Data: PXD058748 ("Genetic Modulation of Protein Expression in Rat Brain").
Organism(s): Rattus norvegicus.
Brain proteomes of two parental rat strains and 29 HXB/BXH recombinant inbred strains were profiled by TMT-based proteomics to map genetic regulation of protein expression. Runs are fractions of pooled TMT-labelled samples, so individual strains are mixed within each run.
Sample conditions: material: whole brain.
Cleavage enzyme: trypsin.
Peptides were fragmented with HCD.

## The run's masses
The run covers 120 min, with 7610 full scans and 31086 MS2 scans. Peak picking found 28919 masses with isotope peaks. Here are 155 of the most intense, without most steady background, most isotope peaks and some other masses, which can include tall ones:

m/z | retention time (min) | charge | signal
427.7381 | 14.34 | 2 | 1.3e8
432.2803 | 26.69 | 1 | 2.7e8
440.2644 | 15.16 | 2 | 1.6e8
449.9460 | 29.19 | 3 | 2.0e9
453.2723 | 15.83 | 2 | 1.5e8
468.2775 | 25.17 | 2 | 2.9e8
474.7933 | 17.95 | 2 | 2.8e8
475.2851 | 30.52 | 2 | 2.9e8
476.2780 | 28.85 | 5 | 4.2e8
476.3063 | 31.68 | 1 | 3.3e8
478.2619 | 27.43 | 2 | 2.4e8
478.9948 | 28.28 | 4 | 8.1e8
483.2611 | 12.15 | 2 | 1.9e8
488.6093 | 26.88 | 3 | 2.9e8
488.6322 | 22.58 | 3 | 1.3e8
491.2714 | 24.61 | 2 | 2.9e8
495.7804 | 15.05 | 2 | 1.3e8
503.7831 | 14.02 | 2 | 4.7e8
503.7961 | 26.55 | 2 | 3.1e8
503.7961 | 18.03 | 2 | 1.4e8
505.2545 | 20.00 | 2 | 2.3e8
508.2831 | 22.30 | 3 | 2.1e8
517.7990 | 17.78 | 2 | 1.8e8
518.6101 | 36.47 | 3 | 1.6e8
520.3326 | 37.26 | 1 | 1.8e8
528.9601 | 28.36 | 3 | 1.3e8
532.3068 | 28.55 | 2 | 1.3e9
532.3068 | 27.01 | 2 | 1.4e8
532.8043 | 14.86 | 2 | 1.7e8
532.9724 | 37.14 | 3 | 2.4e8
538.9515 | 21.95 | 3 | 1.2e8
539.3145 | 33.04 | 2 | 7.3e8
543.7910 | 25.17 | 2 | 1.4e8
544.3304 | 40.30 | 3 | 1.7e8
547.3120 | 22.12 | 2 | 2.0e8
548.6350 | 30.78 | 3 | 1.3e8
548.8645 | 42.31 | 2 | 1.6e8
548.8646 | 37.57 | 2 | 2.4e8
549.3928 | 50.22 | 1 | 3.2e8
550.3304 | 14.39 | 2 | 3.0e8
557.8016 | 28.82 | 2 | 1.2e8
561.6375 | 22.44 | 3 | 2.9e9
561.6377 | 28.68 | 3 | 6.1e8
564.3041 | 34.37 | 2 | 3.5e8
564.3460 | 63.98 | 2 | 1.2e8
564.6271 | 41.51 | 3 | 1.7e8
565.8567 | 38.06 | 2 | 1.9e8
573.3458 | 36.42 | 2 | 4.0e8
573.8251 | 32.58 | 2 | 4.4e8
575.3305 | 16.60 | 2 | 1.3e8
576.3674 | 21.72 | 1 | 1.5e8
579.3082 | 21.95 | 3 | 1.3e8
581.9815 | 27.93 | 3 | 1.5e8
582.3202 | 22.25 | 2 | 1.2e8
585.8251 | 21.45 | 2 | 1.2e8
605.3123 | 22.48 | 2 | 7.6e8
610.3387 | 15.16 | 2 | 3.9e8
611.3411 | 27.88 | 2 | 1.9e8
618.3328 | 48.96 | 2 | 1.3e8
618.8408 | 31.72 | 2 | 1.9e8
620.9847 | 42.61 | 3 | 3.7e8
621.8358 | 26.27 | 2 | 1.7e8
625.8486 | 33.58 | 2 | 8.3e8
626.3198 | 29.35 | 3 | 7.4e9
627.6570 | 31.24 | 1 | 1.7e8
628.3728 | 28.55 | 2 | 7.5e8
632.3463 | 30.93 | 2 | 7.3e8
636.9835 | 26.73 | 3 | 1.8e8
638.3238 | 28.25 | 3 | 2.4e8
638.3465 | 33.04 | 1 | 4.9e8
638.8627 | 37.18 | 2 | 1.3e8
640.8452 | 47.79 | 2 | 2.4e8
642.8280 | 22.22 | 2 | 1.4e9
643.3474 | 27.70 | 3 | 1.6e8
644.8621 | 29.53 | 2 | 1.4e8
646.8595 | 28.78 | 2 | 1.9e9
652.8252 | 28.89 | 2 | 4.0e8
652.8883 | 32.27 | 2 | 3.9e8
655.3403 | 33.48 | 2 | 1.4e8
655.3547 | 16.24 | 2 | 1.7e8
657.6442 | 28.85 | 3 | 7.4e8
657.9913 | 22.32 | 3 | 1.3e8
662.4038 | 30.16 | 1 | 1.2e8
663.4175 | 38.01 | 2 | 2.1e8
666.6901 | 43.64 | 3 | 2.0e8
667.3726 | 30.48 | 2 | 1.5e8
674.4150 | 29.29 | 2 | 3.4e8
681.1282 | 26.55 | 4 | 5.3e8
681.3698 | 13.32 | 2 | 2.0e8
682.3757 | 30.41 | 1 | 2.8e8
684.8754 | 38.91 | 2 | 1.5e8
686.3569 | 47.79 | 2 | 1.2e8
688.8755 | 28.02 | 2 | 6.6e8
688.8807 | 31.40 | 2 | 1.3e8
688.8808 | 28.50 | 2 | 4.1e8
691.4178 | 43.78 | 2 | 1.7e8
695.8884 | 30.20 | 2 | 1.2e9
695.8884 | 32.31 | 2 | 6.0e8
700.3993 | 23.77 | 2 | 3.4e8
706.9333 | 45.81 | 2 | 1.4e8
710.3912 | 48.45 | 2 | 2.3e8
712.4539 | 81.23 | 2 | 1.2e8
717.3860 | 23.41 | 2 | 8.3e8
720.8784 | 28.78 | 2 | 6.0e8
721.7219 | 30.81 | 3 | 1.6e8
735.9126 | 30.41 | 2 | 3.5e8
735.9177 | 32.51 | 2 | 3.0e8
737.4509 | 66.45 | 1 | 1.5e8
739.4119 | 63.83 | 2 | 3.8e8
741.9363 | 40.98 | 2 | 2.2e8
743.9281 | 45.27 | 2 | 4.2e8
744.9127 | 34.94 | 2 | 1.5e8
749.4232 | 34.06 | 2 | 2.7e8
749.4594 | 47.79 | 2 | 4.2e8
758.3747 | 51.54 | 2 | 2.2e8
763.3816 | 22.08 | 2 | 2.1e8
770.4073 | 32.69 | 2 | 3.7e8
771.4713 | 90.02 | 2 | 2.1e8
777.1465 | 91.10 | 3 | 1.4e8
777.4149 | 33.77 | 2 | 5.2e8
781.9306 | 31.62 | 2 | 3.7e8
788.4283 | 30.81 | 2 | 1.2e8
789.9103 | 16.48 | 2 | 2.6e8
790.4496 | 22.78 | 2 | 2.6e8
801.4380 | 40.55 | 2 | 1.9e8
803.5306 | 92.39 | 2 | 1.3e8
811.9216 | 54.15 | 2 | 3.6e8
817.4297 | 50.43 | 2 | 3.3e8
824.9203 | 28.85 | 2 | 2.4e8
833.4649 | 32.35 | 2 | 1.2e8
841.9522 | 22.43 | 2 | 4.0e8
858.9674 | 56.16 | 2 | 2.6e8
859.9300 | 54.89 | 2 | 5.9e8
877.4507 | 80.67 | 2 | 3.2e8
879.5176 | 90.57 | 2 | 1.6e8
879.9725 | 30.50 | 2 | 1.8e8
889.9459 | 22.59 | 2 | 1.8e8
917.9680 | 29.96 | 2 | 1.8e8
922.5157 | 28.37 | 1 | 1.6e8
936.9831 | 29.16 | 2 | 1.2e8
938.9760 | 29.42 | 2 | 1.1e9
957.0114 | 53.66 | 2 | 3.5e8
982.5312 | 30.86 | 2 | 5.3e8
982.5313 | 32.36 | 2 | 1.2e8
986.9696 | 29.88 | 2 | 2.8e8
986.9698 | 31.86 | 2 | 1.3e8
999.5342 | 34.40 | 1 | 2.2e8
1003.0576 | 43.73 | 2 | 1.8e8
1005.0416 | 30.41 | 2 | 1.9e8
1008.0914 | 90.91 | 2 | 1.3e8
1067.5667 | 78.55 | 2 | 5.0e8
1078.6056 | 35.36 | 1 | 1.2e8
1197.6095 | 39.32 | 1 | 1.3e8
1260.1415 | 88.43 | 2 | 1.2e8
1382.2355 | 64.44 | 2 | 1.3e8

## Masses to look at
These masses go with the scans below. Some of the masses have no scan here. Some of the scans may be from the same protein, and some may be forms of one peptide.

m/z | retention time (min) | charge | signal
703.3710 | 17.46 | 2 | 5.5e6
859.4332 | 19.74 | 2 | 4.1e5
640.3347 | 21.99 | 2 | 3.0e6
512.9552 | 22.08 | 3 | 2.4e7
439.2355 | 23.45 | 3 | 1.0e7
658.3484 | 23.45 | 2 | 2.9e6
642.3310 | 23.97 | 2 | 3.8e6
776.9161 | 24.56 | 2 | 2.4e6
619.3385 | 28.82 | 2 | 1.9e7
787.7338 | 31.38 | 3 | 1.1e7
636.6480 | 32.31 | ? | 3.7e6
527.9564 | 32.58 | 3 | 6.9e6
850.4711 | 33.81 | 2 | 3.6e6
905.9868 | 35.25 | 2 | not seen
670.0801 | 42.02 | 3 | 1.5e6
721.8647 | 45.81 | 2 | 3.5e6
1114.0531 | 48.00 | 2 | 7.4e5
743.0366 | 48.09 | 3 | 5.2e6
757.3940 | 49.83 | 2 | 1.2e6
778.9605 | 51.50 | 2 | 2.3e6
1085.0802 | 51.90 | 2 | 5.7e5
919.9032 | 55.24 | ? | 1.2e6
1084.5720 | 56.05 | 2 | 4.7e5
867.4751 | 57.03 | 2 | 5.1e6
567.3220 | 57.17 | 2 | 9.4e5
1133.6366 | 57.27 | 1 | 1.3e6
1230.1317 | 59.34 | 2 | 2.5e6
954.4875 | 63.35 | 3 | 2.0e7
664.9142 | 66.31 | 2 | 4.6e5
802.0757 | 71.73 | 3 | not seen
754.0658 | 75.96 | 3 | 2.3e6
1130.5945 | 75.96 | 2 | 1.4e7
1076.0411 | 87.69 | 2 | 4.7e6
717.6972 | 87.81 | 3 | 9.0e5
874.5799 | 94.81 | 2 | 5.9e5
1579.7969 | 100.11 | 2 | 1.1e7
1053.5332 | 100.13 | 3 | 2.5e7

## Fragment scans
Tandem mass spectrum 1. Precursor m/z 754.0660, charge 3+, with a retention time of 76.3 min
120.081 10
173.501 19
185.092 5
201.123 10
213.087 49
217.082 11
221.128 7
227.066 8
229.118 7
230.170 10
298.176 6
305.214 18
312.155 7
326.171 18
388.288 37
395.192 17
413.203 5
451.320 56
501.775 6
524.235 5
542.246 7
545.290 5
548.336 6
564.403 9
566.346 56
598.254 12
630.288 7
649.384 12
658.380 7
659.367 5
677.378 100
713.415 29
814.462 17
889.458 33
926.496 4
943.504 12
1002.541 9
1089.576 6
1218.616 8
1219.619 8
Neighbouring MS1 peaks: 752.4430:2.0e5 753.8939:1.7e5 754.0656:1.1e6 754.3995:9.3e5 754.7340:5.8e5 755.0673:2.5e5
Ranking:
- (ac)-SDK(tmtpro)PDLSEVETFDK(tmtpro), 99%
Source protein: Thymosin beta (Tmsb15b2, P97563)
Ions assigned: 120.081 is F immonium; 185.092 is int. PD-CO; 201.123 is int. LS; 213.087 is int. PD; 217.082 is a2; 227.066 is b2-H2O; 229.118 is int. DL; 305.214 is cleaved tag; 326.171 is int. PDL; 413.203 is int. PDLS; 451.320 is y1; 501.775 is b6 2+; 542.246 is int. PDLSE; 545.290 is b7 2+; 548.336 is y2-H2O; 566.346 is y2; 649.384 is a3; 659.367 is b3-H2O; 677.378 is b3; 713.415 is y3; 814.462 is y4; 889.458 is b5; 943.504 is y5; 1002.541 is b6; 1089.576 is b7; 1218.616 is b8; 1219.619 is b8 M+1

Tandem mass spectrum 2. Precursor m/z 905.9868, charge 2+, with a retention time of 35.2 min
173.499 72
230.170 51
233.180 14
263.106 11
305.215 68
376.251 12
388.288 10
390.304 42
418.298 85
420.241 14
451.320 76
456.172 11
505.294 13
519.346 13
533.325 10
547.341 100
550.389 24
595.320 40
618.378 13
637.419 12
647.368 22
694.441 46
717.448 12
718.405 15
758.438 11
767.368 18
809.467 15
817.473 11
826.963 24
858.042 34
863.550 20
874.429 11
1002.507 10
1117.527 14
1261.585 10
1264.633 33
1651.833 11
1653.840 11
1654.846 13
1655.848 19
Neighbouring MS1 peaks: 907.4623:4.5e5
Ranking:
- (tmtpro)-IEPNEDDGSVK(tmtpro), 99%
Source protein: Biorientation of chromosomes in cell division 1-like 1 (Bod1l1, M0RC54)
Ions assigned: 305.215 is cleaved tag; 390.304 is a1; 418.298 is b1; 451.320 is y1; 456.172 is int. PNED; 519.346 is a2; 547.341 is b2; 550.389 is y2; 637.419 is y3; 694.441 is y4; 758.438 is b4; 809.467 is y5; 1002.507 is b6; 1117.527 is b7; 1261.585 is b9; 1264.633 is y9

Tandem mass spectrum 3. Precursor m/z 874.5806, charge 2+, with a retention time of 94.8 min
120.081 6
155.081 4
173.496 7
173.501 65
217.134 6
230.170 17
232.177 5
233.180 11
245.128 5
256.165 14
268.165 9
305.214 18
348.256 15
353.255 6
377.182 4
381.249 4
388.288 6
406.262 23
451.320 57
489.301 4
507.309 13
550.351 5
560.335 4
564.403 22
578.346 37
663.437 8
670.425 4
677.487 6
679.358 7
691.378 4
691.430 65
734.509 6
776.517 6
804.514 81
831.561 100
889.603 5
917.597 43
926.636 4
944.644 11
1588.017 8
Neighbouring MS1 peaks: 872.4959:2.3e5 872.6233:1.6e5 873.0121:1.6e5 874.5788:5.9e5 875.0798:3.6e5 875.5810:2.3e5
Ranking:
- (tmtpro)-TTALLLPGIIK(tmtpro), 99%
Source protein: Guanylate cyclase soluble subunit alpha-1 (Gucy1a1, P19686)
Ions assigned: 155.081 is int. PG; 268.165 is int. LPG; 305.214 is cleaved tag; 381.249 is int. LLPG; 406.262 is b1; 451.320 is y1; 489.301 is b2-H2O; 507.309 is b2; 550.351 is a3; 560.335 is b3-H2O; 564.403 is y2; 578.346 is b3; 663.437 is y10-NH3 2+; 677.487 is y3; 691.430 is b4; 734.509 is y4; 776.517 is a5; 804.514 is b5; 831.561 is y5; 889.603 is a6; 917.597 is b6; 944.644 is y6

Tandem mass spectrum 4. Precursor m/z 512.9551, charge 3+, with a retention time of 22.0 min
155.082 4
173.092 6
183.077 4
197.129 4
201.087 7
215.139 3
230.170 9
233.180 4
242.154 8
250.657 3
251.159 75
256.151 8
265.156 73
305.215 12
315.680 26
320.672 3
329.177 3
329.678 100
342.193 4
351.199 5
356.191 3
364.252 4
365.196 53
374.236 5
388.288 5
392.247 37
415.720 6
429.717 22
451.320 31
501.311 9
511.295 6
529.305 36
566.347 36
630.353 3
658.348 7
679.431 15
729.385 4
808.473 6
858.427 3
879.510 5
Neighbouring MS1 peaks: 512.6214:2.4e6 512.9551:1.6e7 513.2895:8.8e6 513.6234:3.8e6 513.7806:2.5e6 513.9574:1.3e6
Ranking:
- (tmtpro)-SHEAELDK(tmtpro), 99%
Source protein: Rho GTPase-activating protein 26 (Arhgap26, A0A8I6APL5)
Ions assigned: 173.092 is int. EA-CO; 183.077 is int. EA-H2O; 201.087 is int. EA; 256.151 is b2-H2O 2+; 265.156 is b2 2+; 305.215 is cleaved tag; 320.672 is b3-H2O 2+; 329.678 is b3 2+; 356.191 is b4-H2O 2+; 364.252 is a1; 365.196 is b4 2+; 392.247 is b1; 429.717 is b5 2+; 451.320 is y1; 501.311 is a2; 511.295 is b2-H2O; 529.305 is b2; 566.347 is y2; 630.353 is a3; 658.348 is b3; 679.431 is y3; 729.385 is b4; 808.473 is y4; 858.427 is b5; 879.510 is y5

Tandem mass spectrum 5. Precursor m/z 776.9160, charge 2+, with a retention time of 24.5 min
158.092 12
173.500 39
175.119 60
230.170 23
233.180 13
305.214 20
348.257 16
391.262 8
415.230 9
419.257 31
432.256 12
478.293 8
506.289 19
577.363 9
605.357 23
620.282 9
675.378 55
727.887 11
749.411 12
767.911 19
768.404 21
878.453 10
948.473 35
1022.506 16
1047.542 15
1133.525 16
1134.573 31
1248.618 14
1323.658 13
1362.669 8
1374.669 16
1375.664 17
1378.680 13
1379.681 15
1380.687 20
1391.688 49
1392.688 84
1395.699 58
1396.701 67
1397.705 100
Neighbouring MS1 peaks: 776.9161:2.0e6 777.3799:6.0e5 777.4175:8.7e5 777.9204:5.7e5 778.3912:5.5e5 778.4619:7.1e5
Ranking:
- (tmtpro)-NSVGSEGSVGSIR, 99%
Source protein: Caskin-2 (Caskin2, A6HKQ8)
Ions assigned: 158.092 is y1-NH3; 175.119 is y1; 305.214 is cleaved tag; 391.262 is a1; 415.230 is y4-NH3; 419.257 is b1; 432.256 is y4; 478.293 is a2; 506.289 is b2; 577.363 is a3; 605.357 is b3; 675.378 is y7; 749.411 is b5; 767.911 is prec-H2O 2+; 768.404 is prec-NH3 2+; 878.453 is b6; 948.473 is y10; 1022.506 is b8; 1047.542 is y11; 1134.573 is y12

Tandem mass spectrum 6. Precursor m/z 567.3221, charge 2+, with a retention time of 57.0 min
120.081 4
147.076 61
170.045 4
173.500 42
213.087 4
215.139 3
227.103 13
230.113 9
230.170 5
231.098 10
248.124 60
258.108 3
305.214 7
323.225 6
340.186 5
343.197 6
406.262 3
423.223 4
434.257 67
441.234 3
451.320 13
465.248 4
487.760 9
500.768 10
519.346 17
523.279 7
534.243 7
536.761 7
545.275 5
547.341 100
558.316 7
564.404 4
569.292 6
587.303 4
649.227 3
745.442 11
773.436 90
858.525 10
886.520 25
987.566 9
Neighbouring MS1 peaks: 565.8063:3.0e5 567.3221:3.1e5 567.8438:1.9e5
Ranking:
- (tmtpro)-EIPELTQ, 90%
Source protein: Fas apoptotic inhibitory molecule 1 (Faim, Q8R5H8)
Ions assigned: 147.076 is y1; 215.139 is int. LT; 227.103 is int. PE; 230.113 is y2-H2O; 231.098 is y2-NH3; 248.124 is y2; 305.214 is cleaved tag; 340.186 is int. IPE; 343.197 is y3-H2O; 406.262 is a1; 434.257 is b1; 441.234 is int. PELT; 519.346 is a2; 547.341 is b2; 558.316 is prec-H2O 2+; 569.292 is y5-H2O; 587.303 is y5; 745.442 is a4; 773.436 is b4; 858.525 is a5; 886.520 is b5; 987.566 is b6

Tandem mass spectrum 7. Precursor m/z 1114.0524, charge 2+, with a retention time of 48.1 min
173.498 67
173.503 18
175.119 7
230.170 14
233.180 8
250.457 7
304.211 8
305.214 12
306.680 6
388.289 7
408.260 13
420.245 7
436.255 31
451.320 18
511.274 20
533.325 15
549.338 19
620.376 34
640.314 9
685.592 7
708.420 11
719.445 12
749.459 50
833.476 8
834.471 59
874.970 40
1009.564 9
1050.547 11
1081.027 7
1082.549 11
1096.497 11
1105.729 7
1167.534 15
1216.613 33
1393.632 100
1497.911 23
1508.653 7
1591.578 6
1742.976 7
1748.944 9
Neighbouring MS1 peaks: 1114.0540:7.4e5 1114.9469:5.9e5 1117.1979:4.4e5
Ranking:
- (tmtpro)-MLAVDPEAPTEEEHAQR, 99%
Source protein: Inositol-trisphosphate 3-kinase A (Itpka, P17105)
Ions assigned: 175.119 is y1; 305.214 is cleaved tag; 408.260 is a1; 436.255 is b1; 511.274 is y4; 549.338 is b2; 620.376 is b3; 640.314 is y5; 719.445 is b4; 834.471 is b5; 1096.497 is y9; 1167.534 is y10; 1393.632 is y12; 1508.653 is y13

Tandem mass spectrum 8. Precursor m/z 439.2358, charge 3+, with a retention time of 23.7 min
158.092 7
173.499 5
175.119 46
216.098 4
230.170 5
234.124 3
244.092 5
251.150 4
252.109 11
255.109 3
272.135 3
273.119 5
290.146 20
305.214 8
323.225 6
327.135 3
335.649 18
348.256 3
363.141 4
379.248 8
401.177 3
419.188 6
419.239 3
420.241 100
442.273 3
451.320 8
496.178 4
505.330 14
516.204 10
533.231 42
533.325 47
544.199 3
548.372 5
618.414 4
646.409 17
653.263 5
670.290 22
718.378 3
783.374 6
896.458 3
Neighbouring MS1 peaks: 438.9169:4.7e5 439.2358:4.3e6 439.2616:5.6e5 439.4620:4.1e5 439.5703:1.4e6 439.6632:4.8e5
Ranking:
- (tmtpro)-DLLHNEDR, 99%
Source protein: Cleavage and polyadenylation specificity factor subunit 7 (Cpsf7, Q5XI29)
Ions assigned: 158.092 is y1-NH3; 175.119 is y1; 216.098 is int. NE-CO; 244.092 is int. NE; 251.150 is int. LH; 252.109 is int. HN; 272.135 is y2-H2O; 273.119 is y2-NH3; 290.146 is y2; 305.214 is cleaved tag; 327.135 is y5-NH3 2+; 335.649 is y5 2+; 401.177 is y3-H2O; 419.188 is y3; 420.241 is b1; 496.178 is int. HNED; 505.330 is a2; 516.204 is y4-NH3; 533.231 is y4; 533.325 is b2; 618.414 is a3; 646.409 is b3; 653.263 is y5-NH3; 670.290 is y5; 783.374 is y6; 896.458 is y7

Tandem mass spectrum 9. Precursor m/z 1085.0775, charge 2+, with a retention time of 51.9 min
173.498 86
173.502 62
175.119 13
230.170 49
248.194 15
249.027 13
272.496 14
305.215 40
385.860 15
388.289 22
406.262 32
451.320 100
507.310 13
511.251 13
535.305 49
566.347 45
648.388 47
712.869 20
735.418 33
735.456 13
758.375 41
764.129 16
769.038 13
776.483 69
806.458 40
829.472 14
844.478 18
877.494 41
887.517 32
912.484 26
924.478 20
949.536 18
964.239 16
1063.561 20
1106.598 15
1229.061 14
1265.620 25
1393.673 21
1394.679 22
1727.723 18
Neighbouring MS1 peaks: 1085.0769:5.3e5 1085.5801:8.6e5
Ranking:
- (tmtpro)-TELSAAADSDQPLDK(tmtpro), 99%
Source protein: PAX3 and PAX7 binding protein 1 (Paxbp1, D4A8C8)
Ions assigned: 305.215 is cleaved tag; 406.262 is b1; 451.320 is y1; 507.310 is a2; 535.305 is b2; 566.347 is y2; 648.388 is b3; 735.418 is b4; 776.483 is y4; 806.458 is b5; 877.494 is b6; 887.517 is y5-NH3; 1063.561 is b8; 1106.598 is y7; 1265.620 is b10; 1393.673 is b11; 1394.679 is b11 M+1

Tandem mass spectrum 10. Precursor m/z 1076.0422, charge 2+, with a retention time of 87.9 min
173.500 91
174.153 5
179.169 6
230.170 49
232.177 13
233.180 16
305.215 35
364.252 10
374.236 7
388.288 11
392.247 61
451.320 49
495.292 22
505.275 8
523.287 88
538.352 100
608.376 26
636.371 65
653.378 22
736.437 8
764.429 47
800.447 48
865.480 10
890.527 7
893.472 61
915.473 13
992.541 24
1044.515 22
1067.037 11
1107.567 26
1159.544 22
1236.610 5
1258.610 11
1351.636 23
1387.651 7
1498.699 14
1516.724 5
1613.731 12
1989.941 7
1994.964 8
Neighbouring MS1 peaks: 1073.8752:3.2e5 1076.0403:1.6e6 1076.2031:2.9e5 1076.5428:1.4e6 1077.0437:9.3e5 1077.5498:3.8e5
Ranking:
- (tmtpro)-SMIQEVDEDFDSK(tmtpro), 99%
Source protein: EF-hand domain-containing protein D2 (Efhd2, Q4FZY0)
Ions assigned: 305.215 is cleaved tag; 364.252 is a1; 392.247 is b1; 451.320 is y1; 495.292 is a2; 505.275 is b2-H2O; 523.287 is b2; 538.352 is y2; 608.376 is a3; 636.371 is b3; 653.378 is y3; 736.437 is a4; 764.429 is b4; 800.447 is y4; 865.480 is a5; 893.472 is b5; 915.473 is y5; 992.541 is b6; 1044.515 is y6; 1067.037 is prec-H2O 2+; 1107.567 is b7; 1159.544 is y7; 1236.610 is b8; 1258.610 is y8; 1351.636 is b9; 1387.651 is y9; 1498.699 is b10; 1613.731 is b11

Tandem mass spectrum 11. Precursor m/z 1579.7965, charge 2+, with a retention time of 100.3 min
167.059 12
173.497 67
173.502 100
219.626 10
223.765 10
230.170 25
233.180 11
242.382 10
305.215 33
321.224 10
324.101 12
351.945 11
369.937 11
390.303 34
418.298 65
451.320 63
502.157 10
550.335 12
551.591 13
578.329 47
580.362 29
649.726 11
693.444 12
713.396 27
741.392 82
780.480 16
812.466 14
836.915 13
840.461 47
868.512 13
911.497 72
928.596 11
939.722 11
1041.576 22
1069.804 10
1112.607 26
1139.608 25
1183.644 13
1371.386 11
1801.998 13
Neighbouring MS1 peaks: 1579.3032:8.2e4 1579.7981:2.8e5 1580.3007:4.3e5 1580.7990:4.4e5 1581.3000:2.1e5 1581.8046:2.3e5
Ranking:
- (tmtpro)-LC(cam)YVALDFEQEMATAASSSSLEK(tmtpro), 99%
Source protein: Actin, cytoplasmic 2 (Actg1, P63259) (or a close relative)
Ions assigned: 305.215 is cleaved tag; 324.101 is int. C(cam)Y; 390.303 is a1; 418.298 is b1; 451.320 is y1; 550.335 is a2; 578.329 is b2; 580.362 is y2; 693.444 is y3; 713.396 is a3; 741.392 is b3; 780.480 is y4; 812.466 is a4; 840.461 is b4; 911.497 is b5; 1041.576 is y7; 1112.607 is y8; 1139.608 is b7; 1183.644 is y9

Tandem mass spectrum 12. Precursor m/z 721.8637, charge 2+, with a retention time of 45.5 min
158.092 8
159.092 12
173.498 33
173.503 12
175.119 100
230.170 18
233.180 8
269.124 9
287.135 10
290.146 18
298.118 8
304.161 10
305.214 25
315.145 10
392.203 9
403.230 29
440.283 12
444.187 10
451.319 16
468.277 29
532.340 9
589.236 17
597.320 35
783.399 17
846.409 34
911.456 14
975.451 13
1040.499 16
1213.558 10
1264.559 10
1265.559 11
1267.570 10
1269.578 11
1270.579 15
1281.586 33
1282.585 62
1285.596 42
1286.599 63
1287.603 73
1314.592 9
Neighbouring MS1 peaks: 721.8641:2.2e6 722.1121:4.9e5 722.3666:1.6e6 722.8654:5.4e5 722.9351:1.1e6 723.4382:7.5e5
Ranking:
- (tmtpro)-YEWQEVER, 99%
Source protein: Cyclin-dependent kinase inhibitor 1B (Cdkn1b, A0ABK0LCD0)
Ions assigned: 158.092 is y1-NH3; 159.092 is W immonium; 175.119 is y1; 287.135 is y2-NH3; 304.161 is y2; 305.214 is cleaved tag; 403.230 is y3; 440.283 is a1; 444.187 is int. EWQ; 468.277 is b1; 597.320 is b2; 783.399 is b3; 846.409 is y6; 911.456 is b4; 975.451 is y7; 1040.499 is b5

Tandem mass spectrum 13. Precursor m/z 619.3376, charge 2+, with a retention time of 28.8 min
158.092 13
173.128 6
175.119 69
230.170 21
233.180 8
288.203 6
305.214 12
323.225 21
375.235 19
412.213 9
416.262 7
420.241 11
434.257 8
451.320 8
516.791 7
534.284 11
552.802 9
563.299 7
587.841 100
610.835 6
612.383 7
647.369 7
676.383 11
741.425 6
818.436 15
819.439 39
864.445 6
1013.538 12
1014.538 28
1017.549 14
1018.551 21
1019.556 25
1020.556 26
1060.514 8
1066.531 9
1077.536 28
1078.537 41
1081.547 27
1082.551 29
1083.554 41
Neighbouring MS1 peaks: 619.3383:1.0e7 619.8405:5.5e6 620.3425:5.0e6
Ranking:
- (tmtpro)-DNLSESLR, 99%
Source protein: Utrophin (Utrn, G3V7L1)
Ions assigned: 158.092 is y1-NH3; 175.119 is y1; 288.203 is y2; 305.214 is cleaved tag; 375.235 is y3; 420.241 is b1; 534.284 is b2; 647.369 is b3; 818.436 is y7

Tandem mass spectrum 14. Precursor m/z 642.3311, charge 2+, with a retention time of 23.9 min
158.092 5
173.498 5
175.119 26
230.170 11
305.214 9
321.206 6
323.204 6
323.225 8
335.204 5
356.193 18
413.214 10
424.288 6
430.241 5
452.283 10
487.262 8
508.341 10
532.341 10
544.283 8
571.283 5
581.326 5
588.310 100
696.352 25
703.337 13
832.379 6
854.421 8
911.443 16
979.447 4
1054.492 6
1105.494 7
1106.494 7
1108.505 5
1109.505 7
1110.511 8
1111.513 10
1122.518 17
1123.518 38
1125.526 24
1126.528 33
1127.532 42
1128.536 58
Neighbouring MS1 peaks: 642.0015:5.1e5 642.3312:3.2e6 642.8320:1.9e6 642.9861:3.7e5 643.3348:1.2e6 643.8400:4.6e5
Ranking:
- (tmtpro)-FEDTGGPTR, 99%
Source protein: PiggyBac transposable element derived 5 (Pgbd5, D3ZSZ4)
Ions assigned: 158.092 is y1-NH3; 175.119 is y1; 305.214 is cleaved tag; 356.193 is y3-NH3; 413.214 is y4-NH3; 424.288 is a1; 430.241 is y4; 452.283 is b1; 487.262 is y5; 571.283 is y6-NH3; 581.326 is b2; 588.310 is y6; 696.352 is b3; 703.337 is y7; 832.379 is y8; 854.421 is b5; 911.443 is b6

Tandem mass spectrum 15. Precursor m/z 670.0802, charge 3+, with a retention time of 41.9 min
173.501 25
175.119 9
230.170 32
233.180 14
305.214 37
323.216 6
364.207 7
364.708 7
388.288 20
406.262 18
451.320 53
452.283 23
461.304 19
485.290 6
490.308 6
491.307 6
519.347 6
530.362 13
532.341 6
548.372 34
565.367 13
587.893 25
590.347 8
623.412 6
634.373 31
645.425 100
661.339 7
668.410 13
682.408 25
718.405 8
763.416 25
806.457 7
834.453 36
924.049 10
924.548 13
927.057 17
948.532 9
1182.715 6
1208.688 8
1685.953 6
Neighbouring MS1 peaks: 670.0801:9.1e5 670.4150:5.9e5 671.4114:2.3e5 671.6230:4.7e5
Ranking:
- (tmtpro)-TLDEAPK(tmtpro)PPK(tmtpro), 99%
Source protein: Misshapen-like kinase 1 (Mink1, F1LP90)
Ions assigned: 305.214 is cleaved tag; 323.216 is y3 2+; 406.262 is b1; 451.320 is y1; 519.347 is b2; 530.362 is y2-H2O; 548.372 is y2; 587.893 is y5 2+; 623.412 is y6 2+; 634.373 is b3; 645.425 is y3; 682.408 is b7 2+; 763.416 is b4; 806.457 is a5; 834.453 is b5

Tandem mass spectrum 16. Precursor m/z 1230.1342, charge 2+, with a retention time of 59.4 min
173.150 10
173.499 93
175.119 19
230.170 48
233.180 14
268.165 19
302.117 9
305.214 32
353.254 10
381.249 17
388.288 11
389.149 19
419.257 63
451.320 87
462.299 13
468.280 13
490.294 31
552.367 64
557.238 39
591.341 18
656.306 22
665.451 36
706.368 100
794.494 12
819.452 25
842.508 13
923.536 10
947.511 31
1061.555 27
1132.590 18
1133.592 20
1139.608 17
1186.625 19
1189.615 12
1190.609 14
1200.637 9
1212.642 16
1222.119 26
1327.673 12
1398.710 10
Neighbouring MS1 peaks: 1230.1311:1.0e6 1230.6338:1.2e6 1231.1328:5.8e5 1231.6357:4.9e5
Ranking:
- (tmtpro)-NATDLQNAGMSEEELTK(tmtpro), 99%
Source protein: Peroxisomal biogenesis factor 19 (rCG_20208, A6JG24)
Ions assigned: 305.214 is cleaved tag; 419.257 is b1; 451.320 is y1; 462.299 is a2; 490.294 is b2; 552.367 is y2; 591.341 is b3; 665.451 is y3; 706.368 is b4; 794.494 is y4; 819.452 is b5; 923.536 is y5; 947.511 is b6; 1061.555 is b7; 1132.590 is b8; 1133.592 is b8 M+1; 1139.608 is y7; 1189.615 is b9; 1190.609 is b9 M+1; 1327.673 is y9; 1398.710 is y10

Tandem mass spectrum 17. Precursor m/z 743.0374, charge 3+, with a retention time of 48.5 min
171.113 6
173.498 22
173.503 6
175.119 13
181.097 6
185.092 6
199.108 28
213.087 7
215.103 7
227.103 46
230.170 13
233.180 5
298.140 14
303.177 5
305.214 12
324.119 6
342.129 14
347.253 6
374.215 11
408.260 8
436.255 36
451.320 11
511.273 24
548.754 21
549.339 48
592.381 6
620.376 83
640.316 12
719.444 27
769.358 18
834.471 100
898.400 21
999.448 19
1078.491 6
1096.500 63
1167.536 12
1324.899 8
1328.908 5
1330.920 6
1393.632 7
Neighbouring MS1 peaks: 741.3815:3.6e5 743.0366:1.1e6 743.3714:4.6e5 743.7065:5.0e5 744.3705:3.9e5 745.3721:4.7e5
The same neutral mass as scan 7, in a different charge state and at about the same time. The peaks in common include scan 7's b4, b5, y1, y4, y5, y9, y10 and y12.
Ranking:
- (tmtpro)-MLAVDPEAPTEEEHAQR, 99%
Source protein: Inositol-trisphosphate 3-kinase A (Itpka, P17105)
Ions assigned: 171.113 is int. AV; 175.119 is y1; 181.097 is int. PT-H2O; 185.092 is int. DP-CO; 199.108 is int. PT; 213.087 is int. DP; 215.103 is int. VD; 227.103 is int. PE; 298.140 is int. PEA; 303.177 is y2; 305.214 is cleaved tag; 324.119 is int. DPE-H2O; 342.129 is int. DPE; 374.215 is y3; 408.260 is a1; 436.255 is b1; 511.273 is y4; 548.754 is y9 2+; 549.339 is b2; 592.381 is a3; 620.376 is b3; 640.316 is y5; 719.444 is b4; 769.358 is y6; 834.471 is b5; 898.400 is y7; 999.448 is y8; 1078.491 is y9-H2O; 1096.500 is y9; 1167.536 is y10; 1393.632 is y12

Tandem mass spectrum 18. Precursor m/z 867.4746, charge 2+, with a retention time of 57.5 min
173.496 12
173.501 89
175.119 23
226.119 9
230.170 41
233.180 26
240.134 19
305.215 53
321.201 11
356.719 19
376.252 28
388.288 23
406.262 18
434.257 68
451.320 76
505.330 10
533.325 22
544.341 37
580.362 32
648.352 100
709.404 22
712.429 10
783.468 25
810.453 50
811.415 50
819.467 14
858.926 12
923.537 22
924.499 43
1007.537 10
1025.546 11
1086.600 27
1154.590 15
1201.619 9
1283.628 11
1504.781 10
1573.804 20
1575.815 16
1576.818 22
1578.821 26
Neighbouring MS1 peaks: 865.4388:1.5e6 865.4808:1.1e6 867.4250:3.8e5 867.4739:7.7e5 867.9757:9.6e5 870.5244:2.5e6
Ranking:
- (tmtpro)-EVDYLTEEK(tmtpro), 99%
Source protein: Ubiquitin-protein ligase E3A (Ube3a, A0ABK0L068)
Ions assigned: 305.215 is cleaved tag; 406.262 is a1; 434.257 is b1; 451.320 is y1; 505.330 is a2; 533.325 is b2; 580.362 is y2; 648.352 is b3; 709.404 is y3; 810.453 is y4; 811.415 is b4; 923.537 is y5; 924.499 is b5; 1007.537 is b6-H2O; 1025.546 is b6; 1086.600 is y6; 1154.590 is b7; 1201.619 is y7; 1283.628 is b8

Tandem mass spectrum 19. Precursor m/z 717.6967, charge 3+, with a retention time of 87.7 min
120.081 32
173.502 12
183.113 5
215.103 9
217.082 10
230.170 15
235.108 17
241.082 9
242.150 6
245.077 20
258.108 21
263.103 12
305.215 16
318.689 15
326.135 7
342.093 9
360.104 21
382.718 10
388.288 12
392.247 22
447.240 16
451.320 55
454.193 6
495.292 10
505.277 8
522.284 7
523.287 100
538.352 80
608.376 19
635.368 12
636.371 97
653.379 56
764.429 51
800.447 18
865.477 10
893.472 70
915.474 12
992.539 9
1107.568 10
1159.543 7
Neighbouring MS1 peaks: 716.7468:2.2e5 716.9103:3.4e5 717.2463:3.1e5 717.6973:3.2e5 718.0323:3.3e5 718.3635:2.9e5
The same neutral mass as scan 10, at another charge and at about the same time. Recurring here: scan 10's b6, b7, y1, y2, y3, y4, y5 and y7.
Ranking:
- (tmtpro)-SMIQEVDEDFDSK(tmtpro), 99%
Source protein: EF-hand domain-containing protein D2 (Efhd2, Q4FZY0)
Ions assigned: 120.081 is F immonium; 215.103 is int. VD; 217.082 is int. DE-CO; 235.108 is int. DF-CO; 242.150 is int. IQ; 245.077 is int. DE; 258.108 is int. QE; 263.103 is int. DF; 305.215 is cleaved tag; 342.093 is int. DED-H2O; 360.104 is int. DED; 392.247 is b1; 451.320 is y1; 495.292 is a2; 505.277 is b2-H2O; 523.287 is b2; 538.352 is y2; 608.376 is a3; 635.368 is y3-H2O; 636.371 is b3; 653.379 is y3; 764.429 is b4; 800.447 is y4; 865.477 is a5; 893.472 is b5; 915.474 is y5; 992.539 is b6; 1107.568 is b7; 1159.543 is y7

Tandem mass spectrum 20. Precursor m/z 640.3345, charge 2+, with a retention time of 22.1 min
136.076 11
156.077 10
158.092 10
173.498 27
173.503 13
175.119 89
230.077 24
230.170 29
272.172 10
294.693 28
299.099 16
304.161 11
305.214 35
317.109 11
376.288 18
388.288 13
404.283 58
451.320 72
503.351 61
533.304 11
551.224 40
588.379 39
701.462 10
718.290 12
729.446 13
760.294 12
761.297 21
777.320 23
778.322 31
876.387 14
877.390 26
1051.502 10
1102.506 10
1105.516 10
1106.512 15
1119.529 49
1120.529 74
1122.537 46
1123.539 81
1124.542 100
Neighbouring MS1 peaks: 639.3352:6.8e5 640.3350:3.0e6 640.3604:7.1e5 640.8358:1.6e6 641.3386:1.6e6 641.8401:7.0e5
Ranking:
- (tmtpro)-VVPESC(cam)ER, 98%
Source protein: Peptidyl-prolyl cis-trans isomerase FKBP9 (Fkbp9, Q66H94)
Ions assigned: 158.092 is y1-NH3; 175.119 is y1; 304.161 is y2; 305.214 is cleaved tag; 376.288 is a1; 404.283 is b1; 503.351 is b2; 551.224 is y4; 729.446 is b4; 760.294 is y6-NH3; 777.320 is y6; 876.387 is y7

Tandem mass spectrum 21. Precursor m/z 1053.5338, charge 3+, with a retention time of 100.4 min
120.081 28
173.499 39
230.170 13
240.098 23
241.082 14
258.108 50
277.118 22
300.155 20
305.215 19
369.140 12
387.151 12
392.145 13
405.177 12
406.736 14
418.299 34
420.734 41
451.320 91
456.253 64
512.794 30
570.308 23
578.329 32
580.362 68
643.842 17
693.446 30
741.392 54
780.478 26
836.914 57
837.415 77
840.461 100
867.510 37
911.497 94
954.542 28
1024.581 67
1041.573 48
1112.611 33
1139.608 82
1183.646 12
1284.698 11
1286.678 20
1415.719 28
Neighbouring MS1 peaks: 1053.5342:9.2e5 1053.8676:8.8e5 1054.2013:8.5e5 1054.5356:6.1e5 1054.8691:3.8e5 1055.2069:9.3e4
The same neutral mass as scan 11, in a different charge state and at about the same time. Recurring here: scan 11's b7, y1, y2, y3, y4, y7, y8 and y9.
Ranking:
- (tmtpro)-LC(cam)YVALDFEQEMATAASSSSLEK(tmtpro), 99%
Source protein: Actin, cytoplasmic 2 (Actg1, P63259) (or a close relative)
Ions assigned: 120.081 is F immonium; 240.098 is int. EQ-H2O; 258.108 is int. EQ; 277.118 is int. FE; 300.155 is int. ALD; 305.215 is cleaved tag; 369.140 is int. EQE-H2O; 387.151 is int. EQE; 392.145 is int. DFE; 405.177 is int. FEQ; 418.299 is b1; 451.320 is y1; 578.329 is b2; 580.362 is y2; 693.446 is y3; 741.392 is b3; 780.478 is y4; 840.461 is b4; 867.510 is y5; 911.497 is b5; 954.542 is y6; 1024.581 is b6; 1041.573 is y7; 1112.611 is y8; 1139.608 is b7; 1183.646 is y9; 1284.698 is y10; 1286.678 is b8; 1415.719 is b9

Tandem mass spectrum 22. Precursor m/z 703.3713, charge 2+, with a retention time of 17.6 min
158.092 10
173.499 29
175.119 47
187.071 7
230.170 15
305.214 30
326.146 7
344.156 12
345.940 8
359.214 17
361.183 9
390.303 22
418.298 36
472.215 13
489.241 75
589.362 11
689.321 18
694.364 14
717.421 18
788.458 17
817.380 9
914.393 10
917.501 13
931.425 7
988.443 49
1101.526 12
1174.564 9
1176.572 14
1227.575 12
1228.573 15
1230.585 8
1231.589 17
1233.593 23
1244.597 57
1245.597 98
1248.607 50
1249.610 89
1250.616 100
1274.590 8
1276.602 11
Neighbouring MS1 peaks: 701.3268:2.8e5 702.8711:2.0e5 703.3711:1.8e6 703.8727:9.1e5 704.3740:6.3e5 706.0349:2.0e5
Ranking:
- (tmtpro)-IGNQAEGAGER, 99%
Source protein: Poly(rC) binding protein 4 (Pcbp4, A0A8I5ZYH1)
Ions assigned: 158.092 is y1-NH3; 175.119 is y1; 305.214 is cleaved tag; 344.156 is y3-NH3; 361.183 is y3; 390.303 is a1; 418.298 is b1; 472.215 is y5-NH3; 489.241 is y5; 589.362 is b3; 689.321 is y7; 694.364 is prec-H2O 2+; 717.421 is b4; 788.458 is b5; 817.380 is y8; 914.393 is y9-NH3; 917.501 is b6; 931.425 is y9; 988.443 is y10

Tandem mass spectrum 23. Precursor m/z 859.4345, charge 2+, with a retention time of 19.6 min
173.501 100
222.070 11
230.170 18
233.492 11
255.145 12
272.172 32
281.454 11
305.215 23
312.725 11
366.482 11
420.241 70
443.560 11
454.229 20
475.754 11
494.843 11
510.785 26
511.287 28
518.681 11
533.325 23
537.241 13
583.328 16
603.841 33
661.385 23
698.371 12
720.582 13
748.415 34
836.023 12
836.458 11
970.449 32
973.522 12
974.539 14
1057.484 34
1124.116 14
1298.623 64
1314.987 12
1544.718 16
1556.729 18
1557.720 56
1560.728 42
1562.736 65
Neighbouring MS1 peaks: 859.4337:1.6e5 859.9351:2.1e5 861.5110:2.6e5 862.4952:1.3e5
Ranking:
- (tmtpro)-DLQSPQC(cam)GQQPR, 99%
Source protein: E3 ubiquitin-protein ligase SH3RF1 (Sh3rf1, Q71F54)
Ions assigned: 255.145 is y2-NH3; 272.172 is y2; 305.215 is cleaved tag; 420.241 is b1; 533.325 is b2; 661.385 is b3; 748.415 is b4; 970.449 is y8; 973.522 is b6; 1057.484 is y9; 1298.623 is y11

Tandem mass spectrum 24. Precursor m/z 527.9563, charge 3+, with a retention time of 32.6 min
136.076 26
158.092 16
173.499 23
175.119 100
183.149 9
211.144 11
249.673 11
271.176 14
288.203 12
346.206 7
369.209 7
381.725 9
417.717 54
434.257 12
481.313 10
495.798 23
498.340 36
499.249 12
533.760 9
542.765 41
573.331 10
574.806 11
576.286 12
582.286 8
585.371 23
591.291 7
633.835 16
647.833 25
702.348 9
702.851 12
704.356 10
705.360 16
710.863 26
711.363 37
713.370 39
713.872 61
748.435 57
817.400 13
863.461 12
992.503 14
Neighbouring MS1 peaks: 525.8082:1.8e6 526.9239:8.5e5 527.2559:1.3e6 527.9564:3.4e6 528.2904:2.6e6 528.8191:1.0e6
Ranking:
- (tmtpro)-EREDYSPLIR, 99%
Source protein: Ubiquitin-protein ligase E3A (Ube3a, A0ABK0L068)
Ions assigned: 136.076 is Y immonium; 158.092 is y1-NH3; 175.119 is y1; 183.149 is int. PL-CO; 211.144 is int. PL; 249.673 is y4 2+; 271.176 is y2-NH3; 288.203 is y2; 417.717 is b4 2+; 434.257 is b1; 481.313 is y4-NH3; 498.340 is y4; 499.249 is b5 2+; 533.760 is b6-H2O 2+; 542.765 is b6 2+; 573.331 is b2-NH3; 574.806 is y9 2+; 582.286 is b7-H2O 2+; 585.371 is y5; 591.291 is b7 2+; 647.833 is b8 2+; 748.435 is y6; 817.400 is b4-NH3; 863.461 is y7; 992.503 is y8

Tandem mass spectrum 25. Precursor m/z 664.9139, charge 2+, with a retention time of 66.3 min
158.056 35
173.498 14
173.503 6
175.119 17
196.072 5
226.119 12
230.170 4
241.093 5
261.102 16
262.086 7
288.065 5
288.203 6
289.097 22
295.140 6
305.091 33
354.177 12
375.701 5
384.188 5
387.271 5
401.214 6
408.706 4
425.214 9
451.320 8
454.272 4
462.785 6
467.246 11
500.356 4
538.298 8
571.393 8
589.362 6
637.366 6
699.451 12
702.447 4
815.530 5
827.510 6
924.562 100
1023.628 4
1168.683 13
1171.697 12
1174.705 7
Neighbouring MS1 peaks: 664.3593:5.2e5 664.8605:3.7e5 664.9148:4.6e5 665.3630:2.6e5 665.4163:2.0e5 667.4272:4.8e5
Ranking:
- (tmtpro)-GNIILIPER, 90%
Source protein: Phospholipid phosphatase-related protein type 4 (Plppr4, Q7TMB7)
Ions assigned: 175.119 is y1; 384.188 is y3-NH3; 401.214 is y3; 589.362 is b3; 702.447 is b4; 815.530 is b5

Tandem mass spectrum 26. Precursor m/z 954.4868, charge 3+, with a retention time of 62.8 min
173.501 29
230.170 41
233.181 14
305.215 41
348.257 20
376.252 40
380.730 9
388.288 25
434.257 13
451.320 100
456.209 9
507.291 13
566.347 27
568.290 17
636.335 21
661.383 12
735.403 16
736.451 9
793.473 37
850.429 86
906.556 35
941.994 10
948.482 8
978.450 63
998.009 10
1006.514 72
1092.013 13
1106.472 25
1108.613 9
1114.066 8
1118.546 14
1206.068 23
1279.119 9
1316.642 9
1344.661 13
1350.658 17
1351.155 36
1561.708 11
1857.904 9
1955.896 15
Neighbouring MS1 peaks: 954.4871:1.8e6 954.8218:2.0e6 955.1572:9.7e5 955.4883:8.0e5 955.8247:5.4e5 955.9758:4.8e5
Ranking:
- (tmtpro)-AMEVDERPTEQYSDIGGLDK(tmtpro), 99%
Source protein: 26S proteasome regulatory subunit 6A (Psmc3, Q63569)
Ions assigned: 305.215 is cleaved tag; 348.257 is a1; 376.252 is b1; 451.320 is y1; 456.209 is int. PTEQ; 507.291 is b2; 566.347 is y2; 568.290 is b7 2+; 636.335 is b3; 735.403 is b4; 736.451 is y4; 793.473 is y5; 850.429 is b5; 906.556 is y6; 941.994 is y14 2+; 948.482 is prec-H2O 3+; 978.450 is b14 2+; 998.009 is y15-NH3 2+; 1006.514 is y15 2+; 1092.013 is b17 2+; 1108.613 is y8; 1118.546 is b7-NH3; 1206.068 is b19 2+; 1316.642 is b9-NH3; 1955.896 is b14

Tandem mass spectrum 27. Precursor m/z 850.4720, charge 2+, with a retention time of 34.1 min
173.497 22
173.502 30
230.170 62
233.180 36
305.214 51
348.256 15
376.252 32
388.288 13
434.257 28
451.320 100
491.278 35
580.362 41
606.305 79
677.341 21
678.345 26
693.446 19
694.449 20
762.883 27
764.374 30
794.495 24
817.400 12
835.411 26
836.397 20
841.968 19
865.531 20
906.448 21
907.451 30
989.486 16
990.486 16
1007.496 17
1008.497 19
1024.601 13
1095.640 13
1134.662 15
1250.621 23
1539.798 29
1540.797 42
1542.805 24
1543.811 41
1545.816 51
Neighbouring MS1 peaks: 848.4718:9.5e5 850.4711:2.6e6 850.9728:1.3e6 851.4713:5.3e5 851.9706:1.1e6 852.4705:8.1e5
Ranking:
- (tmtpro)-ADDASAATIEK(tmtpro), 99%
Source protein: WW domain-binding protein 11 (Wbp11, Q5PQQ2)
Ions assigned: 305.214 is cleaved tag; 348.256 is a1; 376.252 is b1; 451.320 is y1; 491.278 is b2; 580.362 is y2; 606.305 is b3; 677.341 is b4; 693.446 is y3; 764.374 is b5; 794.495 is y4; 817.400 is b6-H2O; 835.411 is b6; 865.531 is y5; 906.448 is b7; 989.486 is b8-H2O; 990.486 is b8-H2O M+1; 1007.496 is b8; 1008.497 is b8 M+1

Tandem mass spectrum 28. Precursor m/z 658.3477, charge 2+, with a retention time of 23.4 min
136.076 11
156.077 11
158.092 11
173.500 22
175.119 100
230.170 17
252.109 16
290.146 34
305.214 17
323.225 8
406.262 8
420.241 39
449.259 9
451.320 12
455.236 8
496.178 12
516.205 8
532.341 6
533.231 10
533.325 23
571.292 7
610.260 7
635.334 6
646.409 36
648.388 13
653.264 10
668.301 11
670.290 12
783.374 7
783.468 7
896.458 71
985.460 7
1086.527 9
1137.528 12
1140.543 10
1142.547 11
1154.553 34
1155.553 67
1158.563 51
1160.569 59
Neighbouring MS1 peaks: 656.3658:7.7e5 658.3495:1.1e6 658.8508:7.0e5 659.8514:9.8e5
The same neutral mass as scan 8, in a different charge state and at about the same time. Shared peaks include scan 8's b2, b3, y1, y2, y4, y5, y6 and y7.
Ranking:
- (tmtpro)-DLLHNEDR, 99%
Source protein: Cleavage and polyadenylation specificity factor subunit 7 (Cpsf7, Q5XI29)
Ions assigned: 158.092 is y1-NH3; 175.119 is y1; 252.109 is int. HN; 290.146 is y2; 305.214 is cleaved tag; 420.241 is b1; 449.259 is b5 2+; 496.178 is int. HNED; 516.205 is y4-NH3; 533.231 is y4; 533.325 is b2; 571.292 is b7 2+; 646.409 is b3; 653.264 is y5-NH3; 670.290 is y5; 783.374 is y6; 783.468 is b4; 896.458 is y7

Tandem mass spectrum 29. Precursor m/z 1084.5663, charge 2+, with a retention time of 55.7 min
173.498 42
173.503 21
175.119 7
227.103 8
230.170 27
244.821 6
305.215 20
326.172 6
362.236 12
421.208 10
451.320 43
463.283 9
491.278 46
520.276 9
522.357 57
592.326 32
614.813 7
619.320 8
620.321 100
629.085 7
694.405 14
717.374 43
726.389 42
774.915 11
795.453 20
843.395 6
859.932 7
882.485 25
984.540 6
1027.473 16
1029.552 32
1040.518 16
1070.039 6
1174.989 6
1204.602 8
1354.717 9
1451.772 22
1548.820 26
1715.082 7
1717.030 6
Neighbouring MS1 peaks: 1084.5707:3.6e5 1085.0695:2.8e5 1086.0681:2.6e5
Ranking:
- (tmtpro)-GEEPPPEVFSTGDAK(tmtpro), 99%
Source protein: AT-rich interaction domain 1B (Arid1b, A0ABK0M6J6)
Ions assigned: 227.103 is int. EP; 305.215 is cleaved tag; 326.172 is int. PEV; 362.236 is b1; 421.208 is int. EPPP; 451.320 is y1; 463.283 is a2; 491.278 is b2; 520.276 is int. PPPEV; 522.357 is y2; 592.326 is a3; 620.321 is b3; 694.405 is y4; 717.374 is b4; 726.389 is y11 2+; 774.915 is y12 2+; 795.453 is y5; 882.485 is y6; 1029.552 is y7; 1040.518 is b7; 1354.717 is y10; 1451.772 is y11; 1548.820 is y12

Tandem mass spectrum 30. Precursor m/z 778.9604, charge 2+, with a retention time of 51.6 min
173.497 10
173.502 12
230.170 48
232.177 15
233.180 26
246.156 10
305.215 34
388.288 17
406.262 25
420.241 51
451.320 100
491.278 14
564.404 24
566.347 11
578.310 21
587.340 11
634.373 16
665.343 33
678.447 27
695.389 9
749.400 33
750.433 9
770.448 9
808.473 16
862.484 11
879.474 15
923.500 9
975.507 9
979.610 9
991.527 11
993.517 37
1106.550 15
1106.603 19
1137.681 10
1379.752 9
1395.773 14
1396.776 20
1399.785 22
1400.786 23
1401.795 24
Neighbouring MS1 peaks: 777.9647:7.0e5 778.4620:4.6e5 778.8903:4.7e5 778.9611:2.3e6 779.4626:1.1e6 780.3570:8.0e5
Ranking:
- (tmtpro)-DASSLTNLK(tmtpro), 99%
Source protein: Phospholipid phosphatase-related protein type 4 (Plppr4, Q7TMB7)
Ions assigned: 305.215 is cleaved tag; 420.241 is b1; 451.320 is y1; 491.278 is b2; 564.404 is y2; 578.310 is b3; 665.343 is b4; 678.447 is y3; 770.448 is prec-NH3 2+; 879.474 is b6; 975.507 is b7-H2O; 979.610 is y6; 993.517 is b7; 1106.603 is b8; 1137.681 is y8
Further peaks fit a co-eluting peptide: (tmtpro)-TIDDLEDK(tmtpro) (2+), giving 566.347 is y2; 634.373 is b3; 695.389 is y3; 749.400 is b4; 808.473 is y4; 862.484 is b5; 923.500 is y5; 991.527 is b6; 1106.550 is b7

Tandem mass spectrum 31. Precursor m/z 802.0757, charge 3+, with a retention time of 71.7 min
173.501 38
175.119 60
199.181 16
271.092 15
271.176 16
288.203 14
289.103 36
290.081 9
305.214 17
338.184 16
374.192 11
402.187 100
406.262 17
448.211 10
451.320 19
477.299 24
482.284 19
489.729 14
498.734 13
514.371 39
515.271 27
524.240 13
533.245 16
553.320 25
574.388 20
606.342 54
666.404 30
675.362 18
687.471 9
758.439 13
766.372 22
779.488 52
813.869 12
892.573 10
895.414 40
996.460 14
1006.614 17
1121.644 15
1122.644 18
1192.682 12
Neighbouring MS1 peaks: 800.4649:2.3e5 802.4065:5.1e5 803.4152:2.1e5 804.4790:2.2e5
Ranking:
- (tmtpro)-TAEC(cam)ETSEADNILLAGHLR, 99%
Source protein: ubiquitinyl hydrolase 1 (Usp24, A0A8I6A2B7)
Ions assigned: 175.119 is y1; 271.176 is y2-NH3; 288.203 is y2; 290.081 is int. EC(cam); 305.214 is cleaved tag; 406.262 is b1; 477.299 is b2; 482.284 is y4; 553.320 is y5; 606.342 is b3; 666.404 is y6; 766.372 is b4; 779.488 is y7; 892.573 is y8; 895.414 is b5; 996.460 is b6; 1006.614 is y9; 1121.644 is y10; 1122.644 is y10 M+1; 1192.682 is y11

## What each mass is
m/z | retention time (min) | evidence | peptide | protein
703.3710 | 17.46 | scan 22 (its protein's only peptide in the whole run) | (tmtpro)-IGNQAEGAGER | Pcbp4 (rests on one peptide)
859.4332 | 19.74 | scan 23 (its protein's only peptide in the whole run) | (tmtpro)-DLQSPQC(cam)GQQPR | Sh3rf1 (rests on one peptide)
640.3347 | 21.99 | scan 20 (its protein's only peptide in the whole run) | (tmtpro)-VVPESC(cam)ER | Fkbp9 (rests on one peptide)
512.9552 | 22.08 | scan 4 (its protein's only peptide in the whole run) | (tmtpro)-SHEAELDK(tmtpro) | Arhgap26 (rests on one peptide)
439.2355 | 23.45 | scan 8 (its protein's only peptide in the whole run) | (tmtpro)-DLLHNEDR | Cpsf7 (rests on one peptide)
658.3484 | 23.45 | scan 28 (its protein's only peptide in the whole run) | (tmtpro)-DLLHNEDR | Cpsf7 (rests on one peptide)
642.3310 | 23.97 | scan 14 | (tmtpro)-FEDTGGPTR | Pgbd5
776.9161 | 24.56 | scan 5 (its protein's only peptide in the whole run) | (tmtpro)-NSVGSEGSVGSIR | Caskin2 (rests on one peptide)
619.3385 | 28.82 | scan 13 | (tmtpro)-DNLSESLR | Utrn
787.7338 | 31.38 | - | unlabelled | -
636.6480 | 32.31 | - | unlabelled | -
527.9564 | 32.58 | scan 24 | (tmtpro)-EREDYSPLIR | Ube3a
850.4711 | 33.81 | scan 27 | (tmtpro)-ADDASAATIEK(tmtpro) | Wbp11
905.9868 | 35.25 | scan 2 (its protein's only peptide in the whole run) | (tmtpro)-IEPNEDDGSVK(tmtpro) | Bod1l1 (rests on one peptide)
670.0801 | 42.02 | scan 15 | (tmtpro)-TLDEAPK(tmtpro)PPK(tmtpro) | Mink1
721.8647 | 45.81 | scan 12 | (tmtpro)-YEWQEVER | Cdkn1b
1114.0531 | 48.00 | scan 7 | (tmtpro)-MLAVDPEAPTEEEHAQR | Itpka
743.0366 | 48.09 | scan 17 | (tmtpro)-MLAVDPEAPTEEEHAQR | Itpka
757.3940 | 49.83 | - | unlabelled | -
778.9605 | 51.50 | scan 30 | (tmtpro)-DASSLTNLK(tmtpro) | Plppr4
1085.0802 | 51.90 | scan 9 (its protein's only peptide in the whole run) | (tmtpro)-TELSAAADSDQPLDK(tmtpro) | Paxbp1 (rests on one peptide)
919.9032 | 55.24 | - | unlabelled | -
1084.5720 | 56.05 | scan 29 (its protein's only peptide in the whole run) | (tmtpro)-GEEPPPEVFSTGDAK(tmtpro) | Arid1b (rests on one peptide)
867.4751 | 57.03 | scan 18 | (tmtpro)-EVDYLTEEK(tmtpro) | Ube3a
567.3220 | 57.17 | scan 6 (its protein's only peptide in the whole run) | (tmtpro)-EIPELTQ | Faim (rests on one peptide)
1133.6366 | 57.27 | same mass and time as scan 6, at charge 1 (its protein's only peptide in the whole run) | (tmtpro)-EIPELTQ | Faim (rests on one peptide)
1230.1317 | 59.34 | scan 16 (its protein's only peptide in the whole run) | (tmtpro)-NATDLQNAGMSEEELTK(tmtpro) | Peroxisomal biogenesis factor 19 (A6JG24) (rests on one peptide)
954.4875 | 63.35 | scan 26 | (tmtpro)-AMEVDERPTEQYSDIGGLDK(tmtpro) | Psmc3
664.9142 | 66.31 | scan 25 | (tmtpro)-GNIILIPER | Plppr4
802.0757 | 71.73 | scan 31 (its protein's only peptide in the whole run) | (tmtpro)-TAEC(cam)ETSEADNILLAGHLR | Usp24 (rests on one peptide)
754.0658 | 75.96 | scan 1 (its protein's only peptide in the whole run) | (ac)-SDK(tmtpro)PDLSEVETFDK(tmtpro) | Tmsb15b2 (rests on one peptide)
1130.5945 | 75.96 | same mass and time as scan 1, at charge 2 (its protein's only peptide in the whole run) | (ac)-SDK(tmtpro)PDLSEVETFDK(tmtpro) | Tmsb15b2 (rests on one peptide)
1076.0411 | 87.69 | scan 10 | (tmtpro)-SMIQEVDEDFDSK(tmtpro) | Efhd2
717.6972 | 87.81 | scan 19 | (tmtpro)-SMIQEVDEDFDSK(tmtpro) | Efhd2
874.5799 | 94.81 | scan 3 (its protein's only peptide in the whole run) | (tmtpro)-TTALLLPGIIK(tmtpro) | Gucy1a1 (rests on one peptide)
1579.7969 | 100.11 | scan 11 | (tmtpro)-LC(cam)YVALDFEQEMATAASSSSLEK(tmtpro) | Actg1 (or a close relative)
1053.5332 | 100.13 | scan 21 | (tmtpro)-LC(cam)YVALDFEQEMATAASSSSLEK(tmtpro) | Actg1 (or a close relative)

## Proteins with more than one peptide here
- Scans 18 and 24: 2 peptides of Ubiquitin-protein ligase E3A (Ube3a, A0ABK0L068). These scans cover residues 117-125 and 135-144 of its 868 residues.
- Scans 25 and 30: 2 peptides of Phospholipid phosphatase-related protein type 4 (Plppr4, Q7TMB7). These scans cover residues 383-391 and 735-743 of its 766 residues.